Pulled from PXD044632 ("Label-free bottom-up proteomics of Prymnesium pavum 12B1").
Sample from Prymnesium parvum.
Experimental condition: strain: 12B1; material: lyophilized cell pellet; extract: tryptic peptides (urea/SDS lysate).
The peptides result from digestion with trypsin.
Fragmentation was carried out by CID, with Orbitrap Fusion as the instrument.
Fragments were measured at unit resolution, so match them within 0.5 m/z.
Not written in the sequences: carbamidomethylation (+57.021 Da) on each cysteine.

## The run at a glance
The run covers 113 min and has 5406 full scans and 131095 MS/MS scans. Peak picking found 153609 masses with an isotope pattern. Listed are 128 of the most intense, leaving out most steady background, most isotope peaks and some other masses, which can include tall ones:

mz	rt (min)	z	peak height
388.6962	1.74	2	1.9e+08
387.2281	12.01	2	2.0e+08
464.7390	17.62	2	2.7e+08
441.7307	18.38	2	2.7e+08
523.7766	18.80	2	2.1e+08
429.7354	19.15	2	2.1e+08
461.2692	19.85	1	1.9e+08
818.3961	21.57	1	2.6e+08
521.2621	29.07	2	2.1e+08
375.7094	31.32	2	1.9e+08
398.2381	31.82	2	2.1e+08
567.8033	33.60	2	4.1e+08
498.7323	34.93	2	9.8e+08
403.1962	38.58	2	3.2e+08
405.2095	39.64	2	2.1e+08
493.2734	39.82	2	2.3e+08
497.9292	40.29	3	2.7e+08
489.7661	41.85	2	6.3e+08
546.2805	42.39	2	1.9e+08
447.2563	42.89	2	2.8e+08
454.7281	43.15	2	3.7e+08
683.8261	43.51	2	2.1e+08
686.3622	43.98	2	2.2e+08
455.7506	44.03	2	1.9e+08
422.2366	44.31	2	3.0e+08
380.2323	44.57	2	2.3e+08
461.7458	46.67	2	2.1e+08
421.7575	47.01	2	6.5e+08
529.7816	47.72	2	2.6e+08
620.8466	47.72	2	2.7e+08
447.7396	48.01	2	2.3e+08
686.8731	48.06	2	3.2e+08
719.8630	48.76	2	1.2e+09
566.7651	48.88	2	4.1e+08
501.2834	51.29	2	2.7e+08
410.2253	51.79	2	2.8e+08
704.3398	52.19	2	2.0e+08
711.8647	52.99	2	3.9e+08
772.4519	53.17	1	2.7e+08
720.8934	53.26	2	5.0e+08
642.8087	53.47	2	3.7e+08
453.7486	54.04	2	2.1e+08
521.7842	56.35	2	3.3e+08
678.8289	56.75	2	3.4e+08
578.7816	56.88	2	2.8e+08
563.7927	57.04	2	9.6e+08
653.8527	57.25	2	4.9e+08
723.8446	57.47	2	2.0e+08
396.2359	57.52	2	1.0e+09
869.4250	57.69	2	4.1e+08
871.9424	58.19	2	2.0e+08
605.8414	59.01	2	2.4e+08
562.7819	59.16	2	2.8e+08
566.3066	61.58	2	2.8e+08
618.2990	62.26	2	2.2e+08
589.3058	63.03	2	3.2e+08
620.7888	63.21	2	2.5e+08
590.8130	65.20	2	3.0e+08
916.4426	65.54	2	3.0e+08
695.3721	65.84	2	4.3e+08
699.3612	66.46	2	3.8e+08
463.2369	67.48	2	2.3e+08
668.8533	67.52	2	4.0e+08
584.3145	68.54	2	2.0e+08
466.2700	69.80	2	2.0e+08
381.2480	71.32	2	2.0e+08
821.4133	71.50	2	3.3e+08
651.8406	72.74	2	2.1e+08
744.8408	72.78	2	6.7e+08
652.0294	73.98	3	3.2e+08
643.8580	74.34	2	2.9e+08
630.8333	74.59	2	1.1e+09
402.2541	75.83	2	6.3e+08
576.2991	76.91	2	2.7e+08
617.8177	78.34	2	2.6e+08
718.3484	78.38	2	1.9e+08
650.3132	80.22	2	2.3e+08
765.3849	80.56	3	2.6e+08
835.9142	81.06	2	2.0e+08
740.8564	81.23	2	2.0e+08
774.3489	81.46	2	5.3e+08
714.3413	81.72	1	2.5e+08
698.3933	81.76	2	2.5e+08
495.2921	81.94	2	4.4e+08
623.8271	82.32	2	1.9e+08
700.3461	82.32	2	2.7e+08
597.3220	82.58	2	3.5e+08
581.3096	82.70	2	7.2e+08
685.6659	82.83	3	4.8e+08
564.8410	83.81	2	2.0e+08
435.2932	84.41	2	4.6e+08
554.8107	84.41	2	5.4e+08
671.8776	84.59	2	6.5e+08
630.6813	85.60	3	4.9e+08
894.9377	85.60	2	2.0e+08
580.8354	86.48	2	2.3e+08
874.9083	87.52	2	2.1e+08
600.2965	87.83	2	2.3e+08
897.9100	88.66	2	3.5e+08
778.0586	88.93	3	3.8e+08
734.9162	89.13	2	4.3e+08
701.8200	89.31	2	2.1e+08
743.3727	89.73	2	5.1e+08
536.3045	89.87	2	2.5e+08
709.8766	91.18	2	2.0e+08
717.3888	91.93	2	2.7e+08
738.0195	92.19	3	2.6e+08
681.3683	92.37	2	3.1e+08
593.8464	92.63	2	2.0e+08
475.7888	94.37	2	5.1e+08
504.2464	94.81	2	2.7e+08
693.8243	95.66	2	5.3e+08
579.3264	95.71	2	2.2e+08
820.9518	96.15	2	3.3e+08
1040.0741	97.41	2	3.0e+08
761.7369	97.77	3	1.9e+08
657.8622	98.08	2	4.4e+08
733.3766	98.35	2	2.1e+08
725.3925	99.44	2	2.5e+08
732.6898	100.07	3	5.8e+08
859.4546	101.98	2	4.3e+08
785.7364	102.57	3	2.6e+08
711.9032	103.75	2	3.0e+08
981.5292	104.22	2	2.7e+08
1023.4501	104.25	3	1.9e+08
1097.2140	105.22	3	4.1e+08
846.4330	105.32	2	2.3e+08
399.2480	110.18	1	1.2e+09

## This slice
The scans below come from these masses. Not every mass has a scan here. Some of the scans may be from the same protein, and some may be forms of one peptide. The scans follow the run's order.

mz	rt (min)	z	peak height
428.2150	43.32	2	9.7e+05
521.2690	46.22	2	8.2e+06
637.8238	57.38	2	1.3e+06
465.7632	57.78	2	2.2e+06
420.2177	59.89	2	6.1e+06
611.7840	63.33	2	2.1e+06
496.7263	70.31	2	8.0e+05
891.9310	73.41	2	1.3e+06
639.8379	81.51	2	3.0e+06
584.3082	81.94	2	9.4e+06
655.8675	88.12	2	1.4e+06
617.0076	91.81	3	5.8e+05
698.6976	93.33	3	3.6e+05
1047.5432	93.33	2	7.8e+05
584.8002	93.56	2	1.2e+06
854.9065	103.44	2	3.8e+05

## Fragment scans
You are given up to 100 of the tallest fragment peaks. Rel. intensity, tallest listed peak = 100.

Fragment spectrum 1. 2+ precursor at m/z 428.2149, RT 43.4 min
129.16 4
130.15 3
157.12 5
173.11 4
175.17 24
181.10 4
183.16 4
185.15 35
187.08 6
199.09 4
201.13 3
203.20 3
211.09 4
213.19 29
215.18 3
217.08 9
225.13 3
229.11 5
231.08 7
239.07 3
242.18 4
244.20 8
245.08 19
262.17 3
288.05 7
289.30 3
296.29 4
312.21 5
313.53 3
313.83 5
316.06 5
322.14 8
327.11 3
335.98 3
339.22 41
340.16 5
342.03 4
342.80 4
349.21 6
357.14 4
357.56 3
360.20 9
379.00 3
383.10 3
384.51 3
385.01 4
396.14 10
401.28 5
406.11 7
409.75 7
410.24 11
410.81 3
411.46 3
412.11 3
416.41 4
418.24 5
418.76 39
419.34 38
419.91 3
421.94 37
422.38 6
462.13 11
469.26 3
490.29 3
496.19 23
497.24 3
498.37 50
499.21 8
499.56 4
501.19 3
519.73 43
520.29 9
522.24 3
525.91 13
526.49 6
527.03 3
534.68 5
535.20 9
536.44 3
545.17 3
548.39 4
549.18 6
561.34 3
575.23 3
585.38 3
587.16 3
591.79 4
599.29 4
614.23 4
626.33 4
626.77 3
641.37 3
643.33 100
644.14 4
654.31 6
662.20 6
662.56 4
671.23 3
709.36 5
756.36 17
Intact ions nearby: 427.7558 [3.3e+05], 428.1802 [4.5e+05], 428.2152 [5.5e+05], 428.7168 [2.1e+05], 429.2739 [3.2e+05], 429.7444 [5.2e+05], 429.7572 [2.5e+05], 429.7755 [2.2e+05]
What each peak is:
- y1-H2O, 129.16
- a2, 185.15
- b2, 213.19
- y2-NH3, 245.08
- y2, 262.17
- y3, 349.21
- b3, 360.20
- precursor-H2O²⁺, 418.76
- y4, 496.19
- y4+i, 497.24
- y5, 643.33
- y5+i, 644.14
- b6, 709.36
- y6, 756.36
Matches:
1) VLM[+15.9949]FSDK - 99%
Source protein: Non-specific serine/threonine protein kinase (AB1Y20_001967, A0AB34J833)

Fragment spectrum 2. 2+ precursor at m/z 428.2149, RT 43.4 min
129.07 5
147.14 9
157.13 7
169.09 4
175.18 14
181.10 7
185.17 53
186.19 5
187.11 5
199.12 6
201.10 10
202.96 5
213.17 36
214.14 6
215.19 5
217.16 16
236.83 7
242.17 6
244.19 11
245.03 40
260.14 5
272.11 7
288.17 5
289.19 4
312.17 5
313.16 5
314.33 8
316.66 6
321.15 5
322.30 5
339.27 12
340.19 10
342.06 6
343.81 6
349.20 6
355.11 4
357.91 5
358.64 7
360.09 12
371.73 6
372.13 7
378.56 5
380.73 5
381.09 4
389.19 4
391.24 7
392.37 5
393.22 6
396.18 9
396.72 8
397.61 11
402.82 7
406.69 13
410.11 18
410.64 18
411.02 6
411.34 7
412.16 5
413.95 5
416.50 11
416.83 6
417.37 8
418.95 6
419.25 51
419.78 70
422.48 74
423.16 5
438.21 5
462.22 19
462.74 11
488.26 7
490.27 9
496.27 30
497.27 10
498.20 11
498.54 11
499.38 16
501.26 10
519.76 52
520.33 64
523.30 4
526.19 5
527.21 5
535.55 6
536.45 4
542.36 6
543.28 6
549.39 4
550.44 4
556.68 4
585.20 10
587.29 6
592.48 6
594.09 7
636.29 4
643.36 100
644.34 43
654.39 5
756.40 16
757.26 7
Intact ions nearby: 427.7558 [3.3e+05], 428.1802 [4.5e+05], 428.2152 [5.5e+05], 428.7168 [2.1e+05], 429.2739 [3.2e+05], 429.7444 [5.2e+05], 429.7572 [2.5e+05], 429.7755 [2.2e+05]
Same precursor as scan 1 and at about the same time. Recurring here: scan 1's b2, b3, y3, y4, y5 and y6.
What each peak is:
- y1-H2O, 129.07
- y1, 147.14
- a2, 185.17
- b2, 213.17
- y2-H2O, 244.19
- y3, 349.20
- b3, 360.09
- precursor-H2O²⁺, 419.25
- y4, 496.27
- y4+i, 497.27
- y5, 643.36
- y5+i, 644.34
- y6, 756.40
- y6+i, 757.26
Matches:
1) VLM[+15.9949]FSDK - 98%
Source protein: Non-specific serine/threonine protein kinase (AB1Y20_001967, A0AB34J833)

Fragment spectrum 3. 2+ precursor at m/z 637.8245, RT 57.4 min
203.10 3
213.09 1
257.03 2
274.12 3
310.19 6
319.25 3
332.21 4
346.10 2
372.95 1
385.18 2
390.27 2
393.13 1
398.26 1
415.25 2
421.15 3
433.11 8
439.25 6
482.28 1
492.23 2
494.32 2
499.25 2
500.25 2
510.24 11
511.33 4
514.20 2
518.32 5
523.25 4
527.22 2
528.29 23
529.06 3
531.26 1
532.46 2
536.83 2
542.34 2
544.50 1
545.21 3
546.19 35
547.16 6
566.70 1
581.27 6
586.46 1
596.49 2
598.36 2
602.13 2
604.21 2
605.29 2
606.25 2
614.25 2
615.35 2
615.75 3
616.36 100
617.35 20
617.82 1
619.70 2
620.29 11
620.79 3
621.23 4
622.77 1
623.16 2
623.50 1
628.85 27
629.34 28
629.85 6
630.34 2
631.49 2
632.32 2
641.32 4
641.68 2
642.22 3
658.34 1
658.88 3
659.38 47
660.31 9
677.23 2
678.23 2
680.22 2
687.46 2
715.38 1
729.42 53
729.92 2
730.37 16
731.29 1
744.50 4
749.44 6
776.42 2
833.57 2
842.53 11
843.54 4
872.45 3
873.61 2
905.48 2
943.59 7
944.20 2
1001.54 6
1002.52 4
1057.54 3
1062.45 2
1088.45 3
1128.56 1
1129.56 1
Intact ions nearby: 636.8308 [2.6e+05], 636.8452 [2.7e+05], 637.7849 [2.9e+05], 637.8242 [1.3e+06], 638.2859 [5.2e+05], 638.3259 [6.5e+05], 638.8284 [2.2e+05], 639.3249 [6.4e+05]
What each peak is:
- b2, 203.10
- y3, 319.25
- b3, 332.21
- b4, 433.11
- a5, 518.32
- b5-H2O, 528.29
- y10²⁺, 536.83
- b5, 546.19
- b5+i, 547.16
- y6, 616.36
- y6+i, 617.35
- precursor-H2O²⁺, 628.85
- b6-H2O, 641.32
- b6, 659.38
- b6+i, 660.31
- y7, 729.42
- y8, 842.53
- y8+i, 843.54
- y9, 943.59
- b10, 1057.54
Matches:
1) SDETLLPEATAK - 99%
Source protein: 5'-nucleotidase (AB1Y20_017435, A0AB34JMN9)

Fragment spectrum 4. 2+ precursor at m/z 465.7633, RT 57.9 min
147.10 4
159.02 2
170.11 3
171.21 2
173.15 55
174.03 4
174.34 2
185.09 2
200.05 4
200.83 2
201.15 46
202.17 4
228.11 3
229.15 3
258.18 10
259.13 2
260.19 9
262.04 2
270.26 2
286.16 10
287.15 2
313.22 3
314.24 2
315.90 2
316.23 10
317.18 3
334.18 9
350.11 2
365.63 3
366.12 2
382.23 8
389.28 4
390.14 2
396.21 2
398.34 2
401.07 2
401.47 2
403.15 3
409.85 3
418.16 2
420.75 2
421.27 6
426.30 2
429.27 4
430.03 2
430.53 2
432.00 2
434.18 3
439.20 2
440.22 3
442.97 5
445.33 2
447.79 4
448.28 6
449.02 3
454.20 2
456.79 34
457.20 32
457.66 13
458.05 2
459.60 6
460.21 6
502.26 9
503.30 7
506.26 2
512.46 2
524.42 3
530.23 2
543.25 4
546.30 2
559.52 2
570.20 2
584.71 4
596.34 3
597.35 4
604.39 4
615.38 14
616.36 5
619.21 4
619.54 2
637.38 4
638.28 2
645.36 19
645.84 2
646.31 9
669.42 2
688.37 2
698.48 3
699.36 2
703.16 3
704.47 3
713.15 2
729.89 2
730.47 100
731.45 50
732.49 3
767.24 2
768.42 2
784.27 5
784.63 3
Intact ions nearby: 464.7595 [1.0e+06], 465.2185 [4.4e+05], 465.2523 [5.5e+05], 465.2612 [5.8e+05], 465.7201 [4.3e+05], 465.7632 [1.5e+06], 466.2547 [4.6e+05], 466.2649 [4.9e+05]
What each peak is:
- y1, 147.10
- a2, 173.15
- b2, 201.15
- y2, 260.19
- b3, 316.23
- b4, 429.27
- precursor-H2O²⁺, 456.79
- y4, 502.26
- b5, 543.25
- y5, 615.38
- y5+i, 616.36
- y6, 730.47
- y6+i, 731.45
Matches:
1) SLDLNQIK - 95%
Source protein: 5'-nucleotidase (AB1Y20_017435, A0AB34JMN9)

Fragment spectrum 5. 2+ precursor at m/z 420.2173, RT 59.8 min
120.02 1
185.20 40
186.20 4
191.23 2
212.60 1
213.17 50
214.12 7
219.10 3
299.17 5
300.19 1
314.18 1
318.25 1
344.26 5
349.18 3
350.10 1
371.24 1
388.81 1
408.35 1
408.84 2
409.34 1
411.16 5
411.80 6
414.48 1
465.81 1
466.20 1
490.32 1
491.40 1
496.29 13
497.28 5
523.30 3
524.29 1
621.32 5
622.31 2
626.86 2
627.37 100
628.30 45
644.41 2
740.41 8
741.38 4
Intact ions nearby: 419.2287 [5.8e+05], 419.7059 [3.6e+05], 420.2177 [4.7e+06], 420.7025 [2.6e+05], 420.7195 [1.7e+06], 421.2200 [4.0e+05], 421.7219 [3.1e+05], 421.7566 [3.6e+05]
Compared with scan 1, the neutral mass is about 16.00 Da lighter. The peaks in common include that scan's b2, y3 and y4. Shifted by that mass: scan 1's b3 to 344.26, y5 to 627.37, y6 to 740.41.
What each peak is:
- a2, 185.20
- b2, 213.17
- b3, 344.26
- y3, 349.18
- precursor-H2O²⁺, 411.16
- y4, 496.29
- y4+i, 497.28
- y5, 627.37
- y5+i, 628.30
- y6, 740.41
- y6+i, 741.38
Matches:
1) VLMFSDK - 98%
Source protein: Non-specific serine/threonine protein kinase (AB1Y20_001967, A0AB34J833)

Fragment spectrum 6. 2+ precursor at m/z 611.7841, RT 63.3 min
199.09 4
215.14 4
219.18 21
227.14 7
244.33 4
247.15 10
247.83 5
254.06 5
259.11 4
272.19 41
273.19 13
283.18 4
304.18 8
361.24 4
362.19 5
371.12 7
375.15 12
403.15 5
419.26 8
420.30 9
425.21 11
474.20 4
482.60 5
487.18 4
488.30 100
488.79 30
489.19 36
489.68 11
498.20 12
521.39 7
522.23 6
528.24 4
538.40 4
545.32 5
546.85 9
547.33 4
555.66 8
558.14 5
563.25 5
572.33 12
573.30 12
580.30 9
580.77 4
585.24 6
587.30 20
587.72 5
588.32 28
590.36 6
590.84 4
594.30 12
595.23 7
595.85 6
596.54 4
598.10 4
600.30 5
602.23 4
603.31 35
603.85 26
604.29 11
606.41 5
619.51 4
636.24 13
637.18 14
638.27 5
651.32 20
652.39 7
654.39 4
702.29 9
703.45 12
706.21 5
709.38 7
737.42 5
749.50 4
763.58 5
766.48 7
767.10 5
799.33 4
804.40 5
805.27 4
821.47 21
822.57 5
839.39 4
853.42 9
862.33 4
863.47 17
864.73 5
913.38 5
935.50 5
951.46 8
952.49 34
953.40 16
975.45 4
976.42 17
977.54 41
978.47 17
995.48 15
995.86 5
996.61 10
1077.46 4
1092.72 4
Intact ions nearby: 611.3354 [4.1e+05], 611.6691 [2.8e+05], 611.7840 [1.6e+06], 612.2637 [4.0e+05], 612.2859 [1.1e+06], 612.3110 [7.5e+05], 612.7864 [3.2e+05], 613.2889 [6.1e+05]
What each peak is:
- a2, 219.18
- b2, 247.15
- y2, 272.19
- b3, 361.24
- y3, 419.26
- y8²⁺, 488.79
- y5, 587.30
- b5, 636.24
- y6, 702.29
- b7, 804.40
- y7, 862.33
- b8, 951.46
- y8, 976.42
Matches:
1) FVNCDPAFPR - 99%
Source protein: 5'-nucleotidase (AB1Y20_017435, A0AB34JMN9)

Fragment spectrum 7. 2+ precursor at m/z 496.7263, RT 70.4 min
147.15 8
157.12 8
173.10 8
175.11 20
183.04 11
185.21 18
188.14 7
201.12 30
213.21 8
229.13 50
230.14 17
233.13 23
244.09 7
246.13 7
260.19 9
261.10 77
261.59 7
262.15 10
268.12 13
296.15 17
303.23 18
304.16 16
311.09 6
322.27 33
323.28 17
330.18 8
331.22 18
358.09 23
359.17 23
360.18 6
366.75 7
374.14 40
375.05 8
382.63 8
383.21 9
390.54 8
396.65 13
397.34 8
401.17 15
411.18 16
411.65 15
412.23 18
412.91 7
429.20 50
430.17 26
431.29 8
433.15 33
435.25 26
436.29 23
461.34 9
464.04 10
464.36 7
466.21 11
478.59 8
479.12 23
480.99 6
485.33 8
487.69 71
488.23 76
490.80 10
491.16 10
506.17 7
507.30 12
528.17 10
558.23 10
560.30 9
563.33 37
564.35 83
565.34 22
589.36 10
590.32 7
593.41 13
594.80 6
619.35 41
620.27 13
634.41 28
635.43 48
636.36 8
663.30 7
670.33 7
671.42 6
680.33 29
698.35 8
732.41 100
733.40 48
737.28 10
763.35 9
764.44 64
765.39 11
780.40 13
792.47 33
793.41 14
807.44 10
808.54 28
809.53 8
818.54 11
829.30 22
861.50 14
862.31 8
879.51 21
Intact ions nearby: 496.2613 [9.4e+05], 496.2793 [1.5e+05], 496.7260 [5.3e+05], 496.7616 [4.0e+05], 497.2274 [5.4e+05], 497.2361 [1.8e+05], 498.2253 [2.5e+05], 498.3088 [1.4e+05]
What each peak is:
- y1-H2O, 157.12
- y1, 175.11
- a2, 233.13
- b2-NH3, 244.09
- b2, 261.10
- y2, 304.16
- y5²⁺, 366.75
- b3, 374.14
- b3+i, 375.05
- y3, 433.15
- precursor-H2O²⁺, 487.69
- b4, 560.30
- y4, 619.35
- y4+i, 620.27
- y5, 732.41
- y5+i, 733.40
- y6, 861.50
- y6+i, 862.31
Matches:
1) MELWEER - 90%
Source protein: 5'-nucleotidase (AB1Y20_017435, A0AB34JMN9)

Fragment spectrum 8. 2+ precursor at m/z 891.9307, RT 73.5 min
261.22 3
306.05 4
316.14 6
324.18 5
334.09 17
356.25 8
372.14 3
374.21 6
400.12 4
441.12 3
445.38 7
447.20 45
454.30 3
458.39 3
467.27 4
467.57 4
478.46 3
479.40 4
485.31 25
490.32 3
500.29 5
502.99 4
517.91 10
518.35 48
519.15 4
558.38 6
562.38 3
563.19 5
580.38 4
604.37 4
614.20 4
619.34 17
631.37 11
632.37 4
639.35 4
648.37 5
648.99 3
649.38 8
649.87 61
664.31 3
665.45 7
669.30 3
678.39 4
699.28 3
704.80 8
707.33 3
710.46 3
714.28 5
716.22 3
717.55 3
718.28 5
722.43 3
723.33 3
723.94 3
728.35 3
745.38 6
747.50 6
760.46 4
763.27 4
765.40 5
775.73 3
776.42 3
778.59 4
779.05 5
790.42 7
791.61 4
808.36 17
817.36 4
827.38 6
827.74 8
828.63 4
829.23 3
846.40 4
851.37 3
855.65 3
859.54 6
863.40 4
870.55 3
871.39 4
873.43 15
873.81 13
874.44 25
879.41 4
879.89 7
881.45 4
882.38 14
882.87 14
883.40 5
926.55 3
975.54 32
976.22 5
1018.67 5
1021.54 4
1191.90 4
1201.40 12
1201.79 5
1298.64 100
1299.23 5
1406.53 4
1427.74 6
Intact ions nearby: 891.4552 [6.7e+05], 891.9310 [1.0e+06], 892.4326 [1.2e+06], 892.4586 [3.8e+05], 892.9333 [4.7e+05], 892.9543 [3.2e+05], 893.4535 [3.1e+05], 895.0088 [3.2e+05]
What each peak is:
- b3, 356.25
- b4-H2O, 467.27
- b4, 485.31
- y12²⁺, 649.87
- y6, 678.39
- y7, 765.40
- b7-H2O, 790.42
- b7-H2O+i, 791.61
- b7, 808.36
- precursor-H2O²⁺, 882.87
- y9, 975.54
- b9, 1018.67
- y11, 1201.40
- y12, 1298.64
- y13, 1427.74
Matches:
1) LLEEPPEPLSDDATEK - 99%
Source protein: 5'-nucleotidase (AB1Y20_017435, A0AB34JMN9)

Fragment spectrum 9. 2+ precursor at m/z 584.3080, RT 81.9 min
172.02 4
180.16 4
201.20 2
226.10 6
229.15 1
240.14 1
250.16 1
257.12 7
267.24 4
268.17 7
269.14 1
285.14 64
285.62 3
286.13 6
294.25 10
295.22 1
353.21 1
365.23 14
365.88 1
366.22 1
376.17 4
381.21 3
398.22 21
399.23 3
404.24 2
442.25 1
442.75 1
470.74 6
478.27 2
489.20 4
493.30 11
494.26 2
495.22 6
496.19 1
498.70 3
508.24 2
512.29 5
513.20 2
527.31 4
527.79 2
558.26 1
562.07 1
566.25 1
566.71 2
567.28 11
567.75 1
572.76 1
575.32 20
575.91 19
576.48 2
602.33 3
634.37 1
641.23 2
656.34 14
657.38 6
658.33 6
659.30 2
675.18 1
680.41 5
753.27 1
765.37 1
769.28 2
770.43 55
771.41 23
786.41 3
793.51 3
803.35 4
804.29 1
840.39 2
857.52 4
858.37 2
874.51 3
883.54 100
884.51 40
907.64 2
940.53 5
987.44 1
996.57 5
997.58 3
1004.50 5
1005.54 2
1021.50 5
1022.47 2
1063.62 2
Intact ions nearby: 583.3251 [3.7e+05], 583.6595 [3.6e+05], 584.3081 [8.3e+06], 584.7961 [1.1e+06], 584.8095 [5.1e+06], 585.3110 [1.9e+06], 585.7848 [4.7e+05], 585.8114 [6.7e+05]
What each peak is:
- b2, 172.02
- a3, 257.12
- b3-H2O, 267.24
- b3-NH3, 268.17
- b3, 285.14
- y2, 294.25
- y3, 365.23
- b4-NH3, 381.21
- b4, 398.22
- b4+i, 399.23
- y4, 493.30
- b5-NH3, 495.22
- b5-NH3+i, 496.19
- b5, 512.29
- b5+i, 513.20
- y9²⁺, 527.31
- precursor-H2O²⁺, 575.32
- y5, 656.34
- b6-NH3, 658.33
- b6-NH3+i, 659.30
- y6, 770.43
- y6+i, 771.41
- b7-NH3, 786.41
- b7, 803.35
- b7+i, 804.29
- b8-NH3, 857.52
- b8-NH3+i, 858.37
- b8, 874.51
- y7, 883.54
- y7+i, 884.51
- y8, 996.57
- y8+i, 997.58
- b9-NH3, 1004.50
- b9-NH3+i, 1005.54
- b9, 1021.50
- b9+i, 1022.47
Matches:
1) NGLLNYQAFK - 99%
Source protein: Non-specific serine/threonine protein kinase (AB1Y20_001967, A0AB34J833)

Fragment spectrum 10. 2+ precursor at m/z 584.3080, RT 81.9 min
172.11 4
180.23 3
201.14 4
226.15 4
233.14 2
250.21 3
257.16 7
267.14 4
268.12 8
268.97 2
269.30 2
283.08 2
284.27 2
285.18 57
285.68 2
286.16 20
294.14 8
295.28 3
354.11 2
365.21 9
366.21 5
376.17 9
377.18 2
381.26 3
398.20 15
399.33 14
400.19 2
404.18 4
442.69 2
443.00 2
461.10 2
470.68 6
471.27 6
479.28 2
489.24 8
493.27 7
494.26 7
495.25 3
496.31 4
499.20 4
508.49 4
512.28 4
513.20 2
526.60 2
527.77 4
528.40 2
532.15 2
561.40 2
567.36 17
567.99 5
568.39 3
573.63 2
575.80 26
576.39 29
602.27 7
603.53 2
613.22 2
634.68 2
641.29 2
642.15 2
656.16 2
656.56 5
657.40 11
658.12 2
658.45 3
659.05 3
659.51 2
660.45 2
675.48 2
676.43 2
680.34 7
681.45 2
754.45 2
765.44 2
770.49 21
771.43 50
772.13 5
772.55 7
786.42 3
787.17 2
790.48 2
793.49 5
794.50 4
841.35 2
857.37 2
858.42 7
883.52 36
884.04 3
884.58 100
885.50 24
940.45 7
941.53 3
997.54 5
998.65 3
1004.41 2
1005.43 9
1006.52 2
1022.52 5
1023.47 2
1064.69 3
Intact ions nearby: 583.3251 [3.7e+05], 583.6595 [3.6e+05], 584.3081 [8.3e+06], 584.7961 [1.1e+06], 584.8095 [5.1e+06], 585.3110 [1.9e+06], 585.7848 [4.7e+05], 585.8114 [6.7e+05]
Same precursor as scan 9 and at about the same time. Recurring here: scan 9's b3, b4, b5, y2, y3, y4, y6 and y7.
What each peak is:
- b2, 172.11
- a3, 257.16
- b3-H2O, 267.14
- b3-NH3, 268.12
- b3, 285.18
- y2, 294.14
- y3, 365.21
- b4-NH3, 381.26
- b4, 398.20
- y4, 493.27
- b5, 512.28
- b6-H2O, 657.40
- y6, 770.49
- b7-NH3, 786.42
- y7, 883.52
Matches:
1) NGLLNYQAFK - 99%
Source protein: Non-specific serine/threonine protein kinase (AB1Y20_001967, A0AB34J833)

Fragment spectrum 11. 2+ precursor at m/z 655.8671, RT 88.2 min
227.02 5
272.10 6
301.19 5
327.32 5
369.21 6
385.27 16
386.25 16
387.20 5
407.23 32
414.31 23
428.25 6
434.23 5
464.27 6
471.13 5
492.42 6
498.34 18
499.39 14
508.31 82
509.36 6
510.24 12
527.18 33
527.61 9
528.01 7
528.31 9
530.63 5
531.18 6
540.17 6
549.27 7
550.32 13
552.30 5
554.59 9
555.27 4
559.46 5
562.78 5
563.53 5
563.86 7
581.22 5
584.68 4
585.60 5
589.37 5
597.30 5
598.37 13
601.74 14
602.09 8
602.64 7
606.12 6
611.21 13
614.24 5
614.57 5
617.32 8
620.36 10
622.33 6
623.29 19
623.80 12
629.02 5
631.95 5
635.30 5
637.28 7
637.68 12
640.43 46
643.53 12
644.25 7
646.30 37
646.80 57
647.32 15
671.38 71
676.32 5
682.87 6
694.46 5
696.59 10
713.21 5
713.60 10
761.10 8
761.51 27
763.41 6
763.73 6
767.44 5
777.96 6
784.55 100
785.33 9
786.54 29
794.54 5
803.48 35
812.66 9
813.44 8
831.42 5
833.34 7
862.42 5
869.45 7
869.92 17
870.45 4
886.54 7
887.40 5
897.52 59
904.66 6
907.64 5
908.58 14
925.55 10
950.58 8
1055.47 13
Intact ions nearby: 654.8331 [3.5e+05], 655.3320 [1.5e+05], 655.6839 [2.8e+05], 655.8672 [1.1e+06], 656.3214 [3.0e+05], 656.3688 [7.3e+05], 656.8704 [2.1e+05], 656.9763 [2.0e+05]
What each peak is:
- b3, 301.19
- y3, 407.23
- b4, 414.31
- y4, 508.31
- b5-NH3, 510.24
- b6-H2O, 622.33
- b6, 640.43
- precursor-H2O²⁺, 646.80
- y5, 671.38
- y6-NH3, 767.44
- y6, 784.55
- b7-NH3, 786.54
- b7, 803.48
- b8-H2O, 886.54
- b8-H2O+i, 887.40
- y7, 897.52
- b8, 904.66
Matches:
1) VSNLLIYTPYK - 99%
Source protein: 5'-nucleotidase (AB1Y20_017435, A0AB34JMN9)

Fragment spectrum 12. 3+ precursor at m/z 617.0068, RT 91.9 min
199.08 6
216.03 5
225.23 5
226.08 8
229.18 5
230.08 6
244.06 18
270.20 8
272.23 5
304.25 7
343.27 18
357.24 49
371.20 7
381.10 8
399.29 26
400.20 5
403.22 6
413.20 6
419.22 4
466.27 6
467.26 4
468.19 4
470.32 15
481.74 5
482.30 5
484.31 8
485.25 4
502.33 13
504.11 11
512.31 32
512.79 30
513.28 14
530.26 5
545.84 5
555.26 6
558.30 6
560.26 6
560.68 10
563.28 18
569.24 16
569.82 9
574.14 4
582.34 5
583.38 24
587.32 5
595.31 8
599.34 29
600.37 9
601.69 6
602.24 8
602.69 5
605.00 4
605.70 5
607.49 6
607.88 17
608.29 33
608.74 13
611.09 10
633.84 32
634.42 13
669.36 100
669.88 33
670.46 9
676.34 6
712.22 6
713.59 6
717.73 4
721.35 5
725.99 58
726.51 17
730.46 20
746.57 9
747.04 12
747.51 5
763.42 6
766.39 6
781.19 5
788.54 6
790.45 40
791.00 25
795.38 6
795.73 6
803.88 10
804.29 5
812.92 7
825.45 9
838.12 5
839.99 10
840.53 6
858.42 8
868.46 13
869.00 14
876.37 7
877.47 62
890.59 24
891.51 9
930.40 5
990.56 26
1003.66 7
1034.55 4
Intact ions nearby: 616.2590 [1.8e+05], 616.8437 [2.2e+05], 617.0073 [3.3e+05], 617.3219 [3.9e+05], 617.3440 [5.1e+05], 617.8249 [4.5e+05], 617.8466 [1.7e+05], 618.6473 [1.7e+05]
What each peak is:
- b3, 270.20
- y2, 272.23
- y3, 343.27
- b4, 399.29
- b4+i, 400.20
- y13³⁺ or a5, 484.31
- b5, 512.31
- y9²⁺, 512.79
- y10²⁺ or y5-H2O, 569.24
- b6, 583.38
- y5, 587.32
- precursor-H2O³⁺, 611.09
- y11²⁺, 633.84
- y12²⁺, 669.36
- y13²⁺, 725.99
- y14²⁺, 790.45
- b8, 825.45
- b16²⁺, 838.12
- y15²⁺, 839.99
- y16²⁺, 868.46
Matches:
1) LGVEIAELPALRDEAPR - 99%
Source protein: Uncharacterized protein (AB1Y20_018862, A0AB34JRK0)

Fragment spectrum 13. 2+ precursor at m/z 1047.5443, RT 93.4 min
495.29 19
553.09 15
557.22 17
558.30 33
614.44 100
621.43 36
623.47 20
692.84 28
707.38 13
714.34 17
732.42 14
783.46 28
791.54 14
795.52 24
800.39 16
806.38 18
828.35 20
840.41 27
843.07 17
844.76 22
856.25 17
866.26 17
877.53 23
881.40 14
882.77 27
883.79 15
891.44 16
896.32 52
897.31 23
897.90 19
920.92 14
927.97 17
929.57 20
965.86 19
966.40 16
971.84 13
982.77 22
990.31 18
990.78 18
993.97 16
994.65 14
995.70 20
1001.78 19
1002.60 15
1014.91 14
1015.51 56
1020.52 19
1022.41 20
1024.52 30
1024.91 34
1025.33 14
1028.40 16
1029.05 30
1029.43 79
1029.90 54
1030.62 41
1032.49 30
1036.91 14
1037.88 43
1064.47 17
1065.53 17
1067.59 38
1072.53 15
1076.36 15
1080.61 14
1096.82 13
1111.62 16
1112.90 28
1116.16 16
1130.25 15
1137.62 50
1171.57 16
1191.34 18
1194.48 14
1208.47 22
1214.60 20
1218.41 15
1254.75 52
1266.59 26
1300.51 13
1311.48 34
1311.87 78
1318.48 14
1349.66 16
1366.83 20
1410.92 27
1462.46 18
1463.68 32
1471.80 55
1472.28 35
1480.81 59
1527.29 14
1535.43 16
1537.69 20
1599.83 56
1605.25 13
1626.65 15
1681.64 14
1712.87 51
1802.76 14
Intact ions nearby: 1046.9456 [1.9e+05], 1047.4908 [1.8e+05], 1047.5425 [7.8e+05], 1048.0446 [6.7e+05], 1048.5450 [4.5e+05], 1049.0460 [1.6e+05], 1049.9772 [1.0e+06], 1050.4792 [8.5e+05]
What each peak is:
- b5, 495.29
- y6, 614.44
- b6, 623.47
- b7, 783.46
- b8, 840.41
- y19²⁺, 990.78
- b10, 1024.52
- b11, 1137.62
- y12, 1254.75
- b12, 1266.59
- y13, 1311.87
- b13-H2O, 1349.66
- y14, 1471.80
- b14, 1480.81
- y15, 1599.83
- y16, 1712.87
Matches:
1) NPAVLQCGPSLETLGPAEIK - 99%
Source protein: Uncharacterized protein (AB1Y20_014325, A0AB34IDZ8)

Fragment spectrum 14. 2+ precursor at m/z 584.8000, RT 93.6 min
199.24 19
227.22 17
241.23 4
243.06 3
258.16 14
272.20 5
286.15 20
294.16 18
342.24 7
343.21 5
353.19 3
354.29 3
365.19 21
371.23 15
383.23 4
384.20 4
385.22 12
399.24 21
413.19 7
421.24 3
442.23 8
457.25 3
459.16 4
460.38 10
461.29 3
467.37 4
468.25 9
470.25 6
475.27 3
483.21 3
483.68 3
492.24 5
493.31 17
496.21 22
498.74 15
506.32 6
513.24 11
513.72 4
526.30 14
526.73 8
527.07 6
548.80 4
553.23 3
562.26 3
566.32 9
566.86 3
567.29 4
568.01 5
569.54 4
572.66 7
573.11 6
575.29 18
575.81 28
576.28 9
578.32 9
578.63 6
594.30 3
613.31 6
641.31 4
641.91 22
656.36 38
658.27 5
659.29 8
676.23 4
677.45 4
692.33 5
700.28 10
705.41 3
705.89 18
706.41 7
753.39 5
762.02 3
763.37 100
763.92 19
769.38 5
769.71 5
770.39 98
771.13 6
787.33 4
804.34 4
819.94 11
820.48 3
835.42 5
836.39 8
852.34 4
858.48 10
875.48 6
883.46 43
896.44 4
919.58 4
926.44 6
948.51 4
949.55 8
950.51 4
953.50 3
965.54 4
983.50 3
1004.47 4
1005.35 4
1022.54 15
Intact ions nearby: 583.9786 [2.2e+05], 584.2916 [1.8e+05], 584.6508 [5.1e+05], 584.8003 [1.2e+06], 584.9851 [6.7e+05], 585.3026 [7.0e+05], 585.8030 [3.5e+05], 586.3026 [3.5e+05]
Against scan 9, the neutral mass is about 0.98 Da heavier. Recurring here: that scan's y2, y3, y4, y5, y6 and y7.
What each peak is:
- a3, 258.16
- b3, 286.15
- y2, 294.16
- y3, 365.19
- a4, 371.23
- b4, 399.24
- y7²⁺, 442.23
- y4-H2O, 475.27
- y4, 493.31
- b5-NH3, 496.21
- y8²⁺, 498.74
- b5, 513.24
- precursor-H2O²⁺, 575.81
- y5, 656.36
- b6-H2O, 658.27
- b6-NH3, 659.29
- y6-NH3, 753.39
- y6, 770.39
- b7-NH3, 787.33
- b7, 804.34
- b8-NH3, 858.48
- b8, 875.48
- y7, 883.46
- b9-H2O, 1004.47
- b9, 1022.54
Matches:
1) N[+0.9840]GLLNYQAFK - 99%
Source protein: Non-specific serine/threonine protein kinase (AB1Y20_001967, A0AB34J833)

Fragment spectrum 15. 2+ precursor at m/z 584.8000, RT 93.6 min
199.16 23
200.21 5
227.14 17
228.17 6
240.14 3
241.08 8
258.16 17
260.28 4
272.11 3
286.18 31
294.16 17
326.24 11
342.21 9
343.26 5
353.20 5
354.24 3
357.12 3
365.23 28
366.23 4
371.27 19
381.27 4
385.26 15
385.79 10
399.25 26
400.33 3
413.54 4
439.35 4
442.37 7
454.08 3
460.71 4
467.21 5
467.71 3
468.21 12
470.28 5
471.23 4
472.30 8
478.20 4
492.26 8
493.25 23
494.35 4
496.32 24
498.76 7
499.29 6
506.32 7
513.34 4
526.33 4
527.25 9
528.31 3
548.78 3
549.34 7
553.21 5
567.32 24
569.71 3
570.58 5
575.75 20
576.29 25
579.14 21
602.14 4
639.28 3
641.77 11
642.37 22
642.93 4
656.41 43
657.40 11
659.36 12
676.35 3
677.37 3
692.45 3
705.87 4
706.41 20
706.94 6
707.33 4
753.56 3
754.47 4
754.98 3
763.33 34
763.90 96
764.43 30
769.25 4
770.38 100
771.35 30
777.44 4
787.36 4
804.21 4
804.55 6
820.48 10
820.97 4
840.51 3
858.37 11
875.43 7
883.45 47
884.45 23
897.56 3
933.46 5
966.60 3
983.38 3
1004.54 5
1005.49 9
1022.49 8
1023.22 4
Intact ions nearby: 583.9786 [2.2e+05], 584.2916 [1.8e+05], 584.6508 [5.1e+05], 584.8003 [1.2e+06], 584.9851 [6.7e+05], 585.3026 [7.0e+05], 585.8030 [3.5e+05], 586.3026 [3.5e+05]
Same precursor as scan 14 and at about the same time. The peaks in common include scan 14's b8, b9, y2, y3, y4, y5, y6 and y7.
What each peak is:
- a3, 258.16
- b3, 286.18
- y2, 294.16
- y3, 365.23
- y3+i, 366.23
- a4, 371.27
- b4-H2O, 381.27
- y6²⁺, 385.79
- b4, 399.25
- b4+i, 400.33
- y4, 493.25
- y4+i, 494.35
- b5-NH3, 496.32
- b5, 513.34
- y9²⁺, 527.25
- precursor-H2O²⁺, 575.75
- y5-NH3, 639.28
- y5, 656.41
- y5+i, 657.40
- b6-NH3, 659.36
- b6, 676.35
- y6, 770.38
- y6+i, 771.35
- b7-NH3, 787.36
- b8-NH3, 858.37
- b8, 875.43
- y7, 883.45
- y7+i, 884.45
- b9-H2O, 1004.54
- b9-NH3, 1005.49
- b9, 1022.49
Matches:
1) N[+0.9840]GLLNYQAFK - 99%
Source protein: Non-specific serine/threonine protein kinase (AB1Y20_001967, A0AB34J833)

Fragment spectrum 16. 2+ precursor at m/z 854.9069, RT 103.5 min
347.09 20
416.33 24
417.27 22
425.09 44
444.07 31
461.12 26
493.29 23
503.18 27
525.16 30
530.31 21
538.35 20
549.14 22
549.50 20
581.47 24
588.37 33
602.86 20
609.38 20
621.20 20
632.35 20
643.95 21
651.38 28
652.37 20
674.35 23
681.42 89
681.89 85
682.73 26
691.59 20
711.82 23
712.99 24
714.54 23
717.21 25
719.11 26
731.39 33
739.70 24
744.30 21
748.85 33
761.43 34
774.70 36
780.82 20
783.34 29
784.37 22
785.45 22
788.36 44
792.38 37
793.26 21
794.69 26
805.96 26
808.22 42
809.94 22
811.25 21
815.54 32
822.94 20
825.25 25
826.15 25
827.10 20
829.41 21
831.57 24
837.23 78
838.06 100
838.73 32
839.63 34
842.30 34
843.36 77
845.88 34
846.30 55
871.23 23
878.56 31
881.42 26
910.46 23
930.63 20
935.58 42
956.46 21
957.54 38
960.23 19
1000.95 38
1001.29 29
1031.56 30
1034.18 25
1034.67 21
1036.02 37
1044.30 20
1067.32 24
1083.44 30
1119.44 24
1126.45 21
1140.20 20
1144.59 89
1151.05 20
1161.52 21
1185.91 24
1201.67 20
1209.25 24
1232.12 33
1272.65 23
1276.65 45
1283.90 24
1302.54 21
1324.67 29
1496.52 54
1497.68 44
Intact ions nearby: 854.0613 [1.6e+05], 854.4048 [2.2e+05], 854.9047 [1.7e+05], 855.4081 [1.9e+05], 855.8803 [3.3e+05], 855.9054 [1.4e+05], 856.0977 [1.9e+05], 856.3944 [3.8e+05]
What each peak is:
- y3, 425.09
- b5-H2O, 530.31
- y4, 538.35
- y9²⁺, 581.47
- y5, 651.38
- y12²⁺, 748.85
- precursor-H2O²⁺, 846.30
- b8, 957.54
- y9, 1161.52
- y10, 1276.65
- y12, 1496.52
- y12+i, 1497.68
Matches:
1) VIGYDMDYTLIDYK - 60%
Source protein: 5'-nucleotidase (AB1Y20_017435, A0AB34JMN9), if the peptide is right

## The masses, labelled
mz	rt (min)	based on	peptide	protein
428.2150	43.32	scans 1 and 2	VLM[+15.9949]FSDK	Non-specific serine/threonine protein kinase (A0AB34J833)
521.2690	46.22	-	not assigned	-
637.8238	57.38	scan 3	SDETLLPEATAK	5'-nucleotidase (A0AB34JMN9)
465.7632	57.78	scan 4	SLDLNQIK	5'-nucleotidase (A0AB34JMN9)
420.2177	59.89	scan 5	VLMFSDK	Non-specific serine/threonine protein kinase (A0AB34J833)
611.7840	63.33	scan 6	FVNCDPAFPR	5'-nucleotidase (A0AB34JMN9)
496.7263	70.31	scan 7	MELWEER	5'-nucleotidase (A0AB34JMN9)
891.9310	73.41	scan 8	LLEEPPEPLSDDATEK	5'-nucleotidase (A0AB34JMN9)
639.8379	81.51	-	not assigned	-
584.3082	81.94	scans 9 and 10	NGLLNYQAFK	Non-specific serine/threonine protein kinase (A0AB34J833)
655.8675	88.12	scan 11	VSNLLIYTPYK	5'-nucleotidase (A0AB34JMN9)
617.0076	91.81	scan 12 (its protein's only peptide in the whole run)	LGVEIAELPALRDEAPR	Uncharacterized protein (A0AB34JRK0) (rests on one peptide)
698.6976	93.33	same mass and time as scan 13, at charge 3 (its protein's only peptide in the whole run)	NPAVLQCGPSLETLGPAEIK	Uncharacterized protein (A0AB34IDZ8) (rests on one peptide)
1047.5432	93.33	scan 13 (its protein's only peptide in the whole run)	NPAVLQCGPSLETLGPAEIK	Uncharacterized protein (A0AB34IDZ8) (rests on one peptide)
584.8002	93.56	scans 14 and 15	N[+0.9840]GLLNYQAFK	Non-specific serine/threonine protein kinase (A0AB34J833)
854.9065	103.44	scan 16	VIGYDMDYTLIDYK (uncertain)	5'-nucleotidase (A0AB34JMN9), if the peptide is right

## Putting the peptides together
- Scans 1, 2, 5, 9, 10, 14 and 15: 2 peptides of Non-specific serine/threonine protein kinase (AB1Y20_001967, A0AB34J833). These scans cover residues 517-533 of its 562 residues.
- Scans 3, 4, 6, 7, 8 and 11: 6 peptides of 5'-nucleotidase (AB1Y20_017435, A0AB34JMN9). These scans cover residues 213-224, 256-271, 297-304, 319-325, 478-487 and 751-761 of its 800 residues. Scan 16 may belong here too.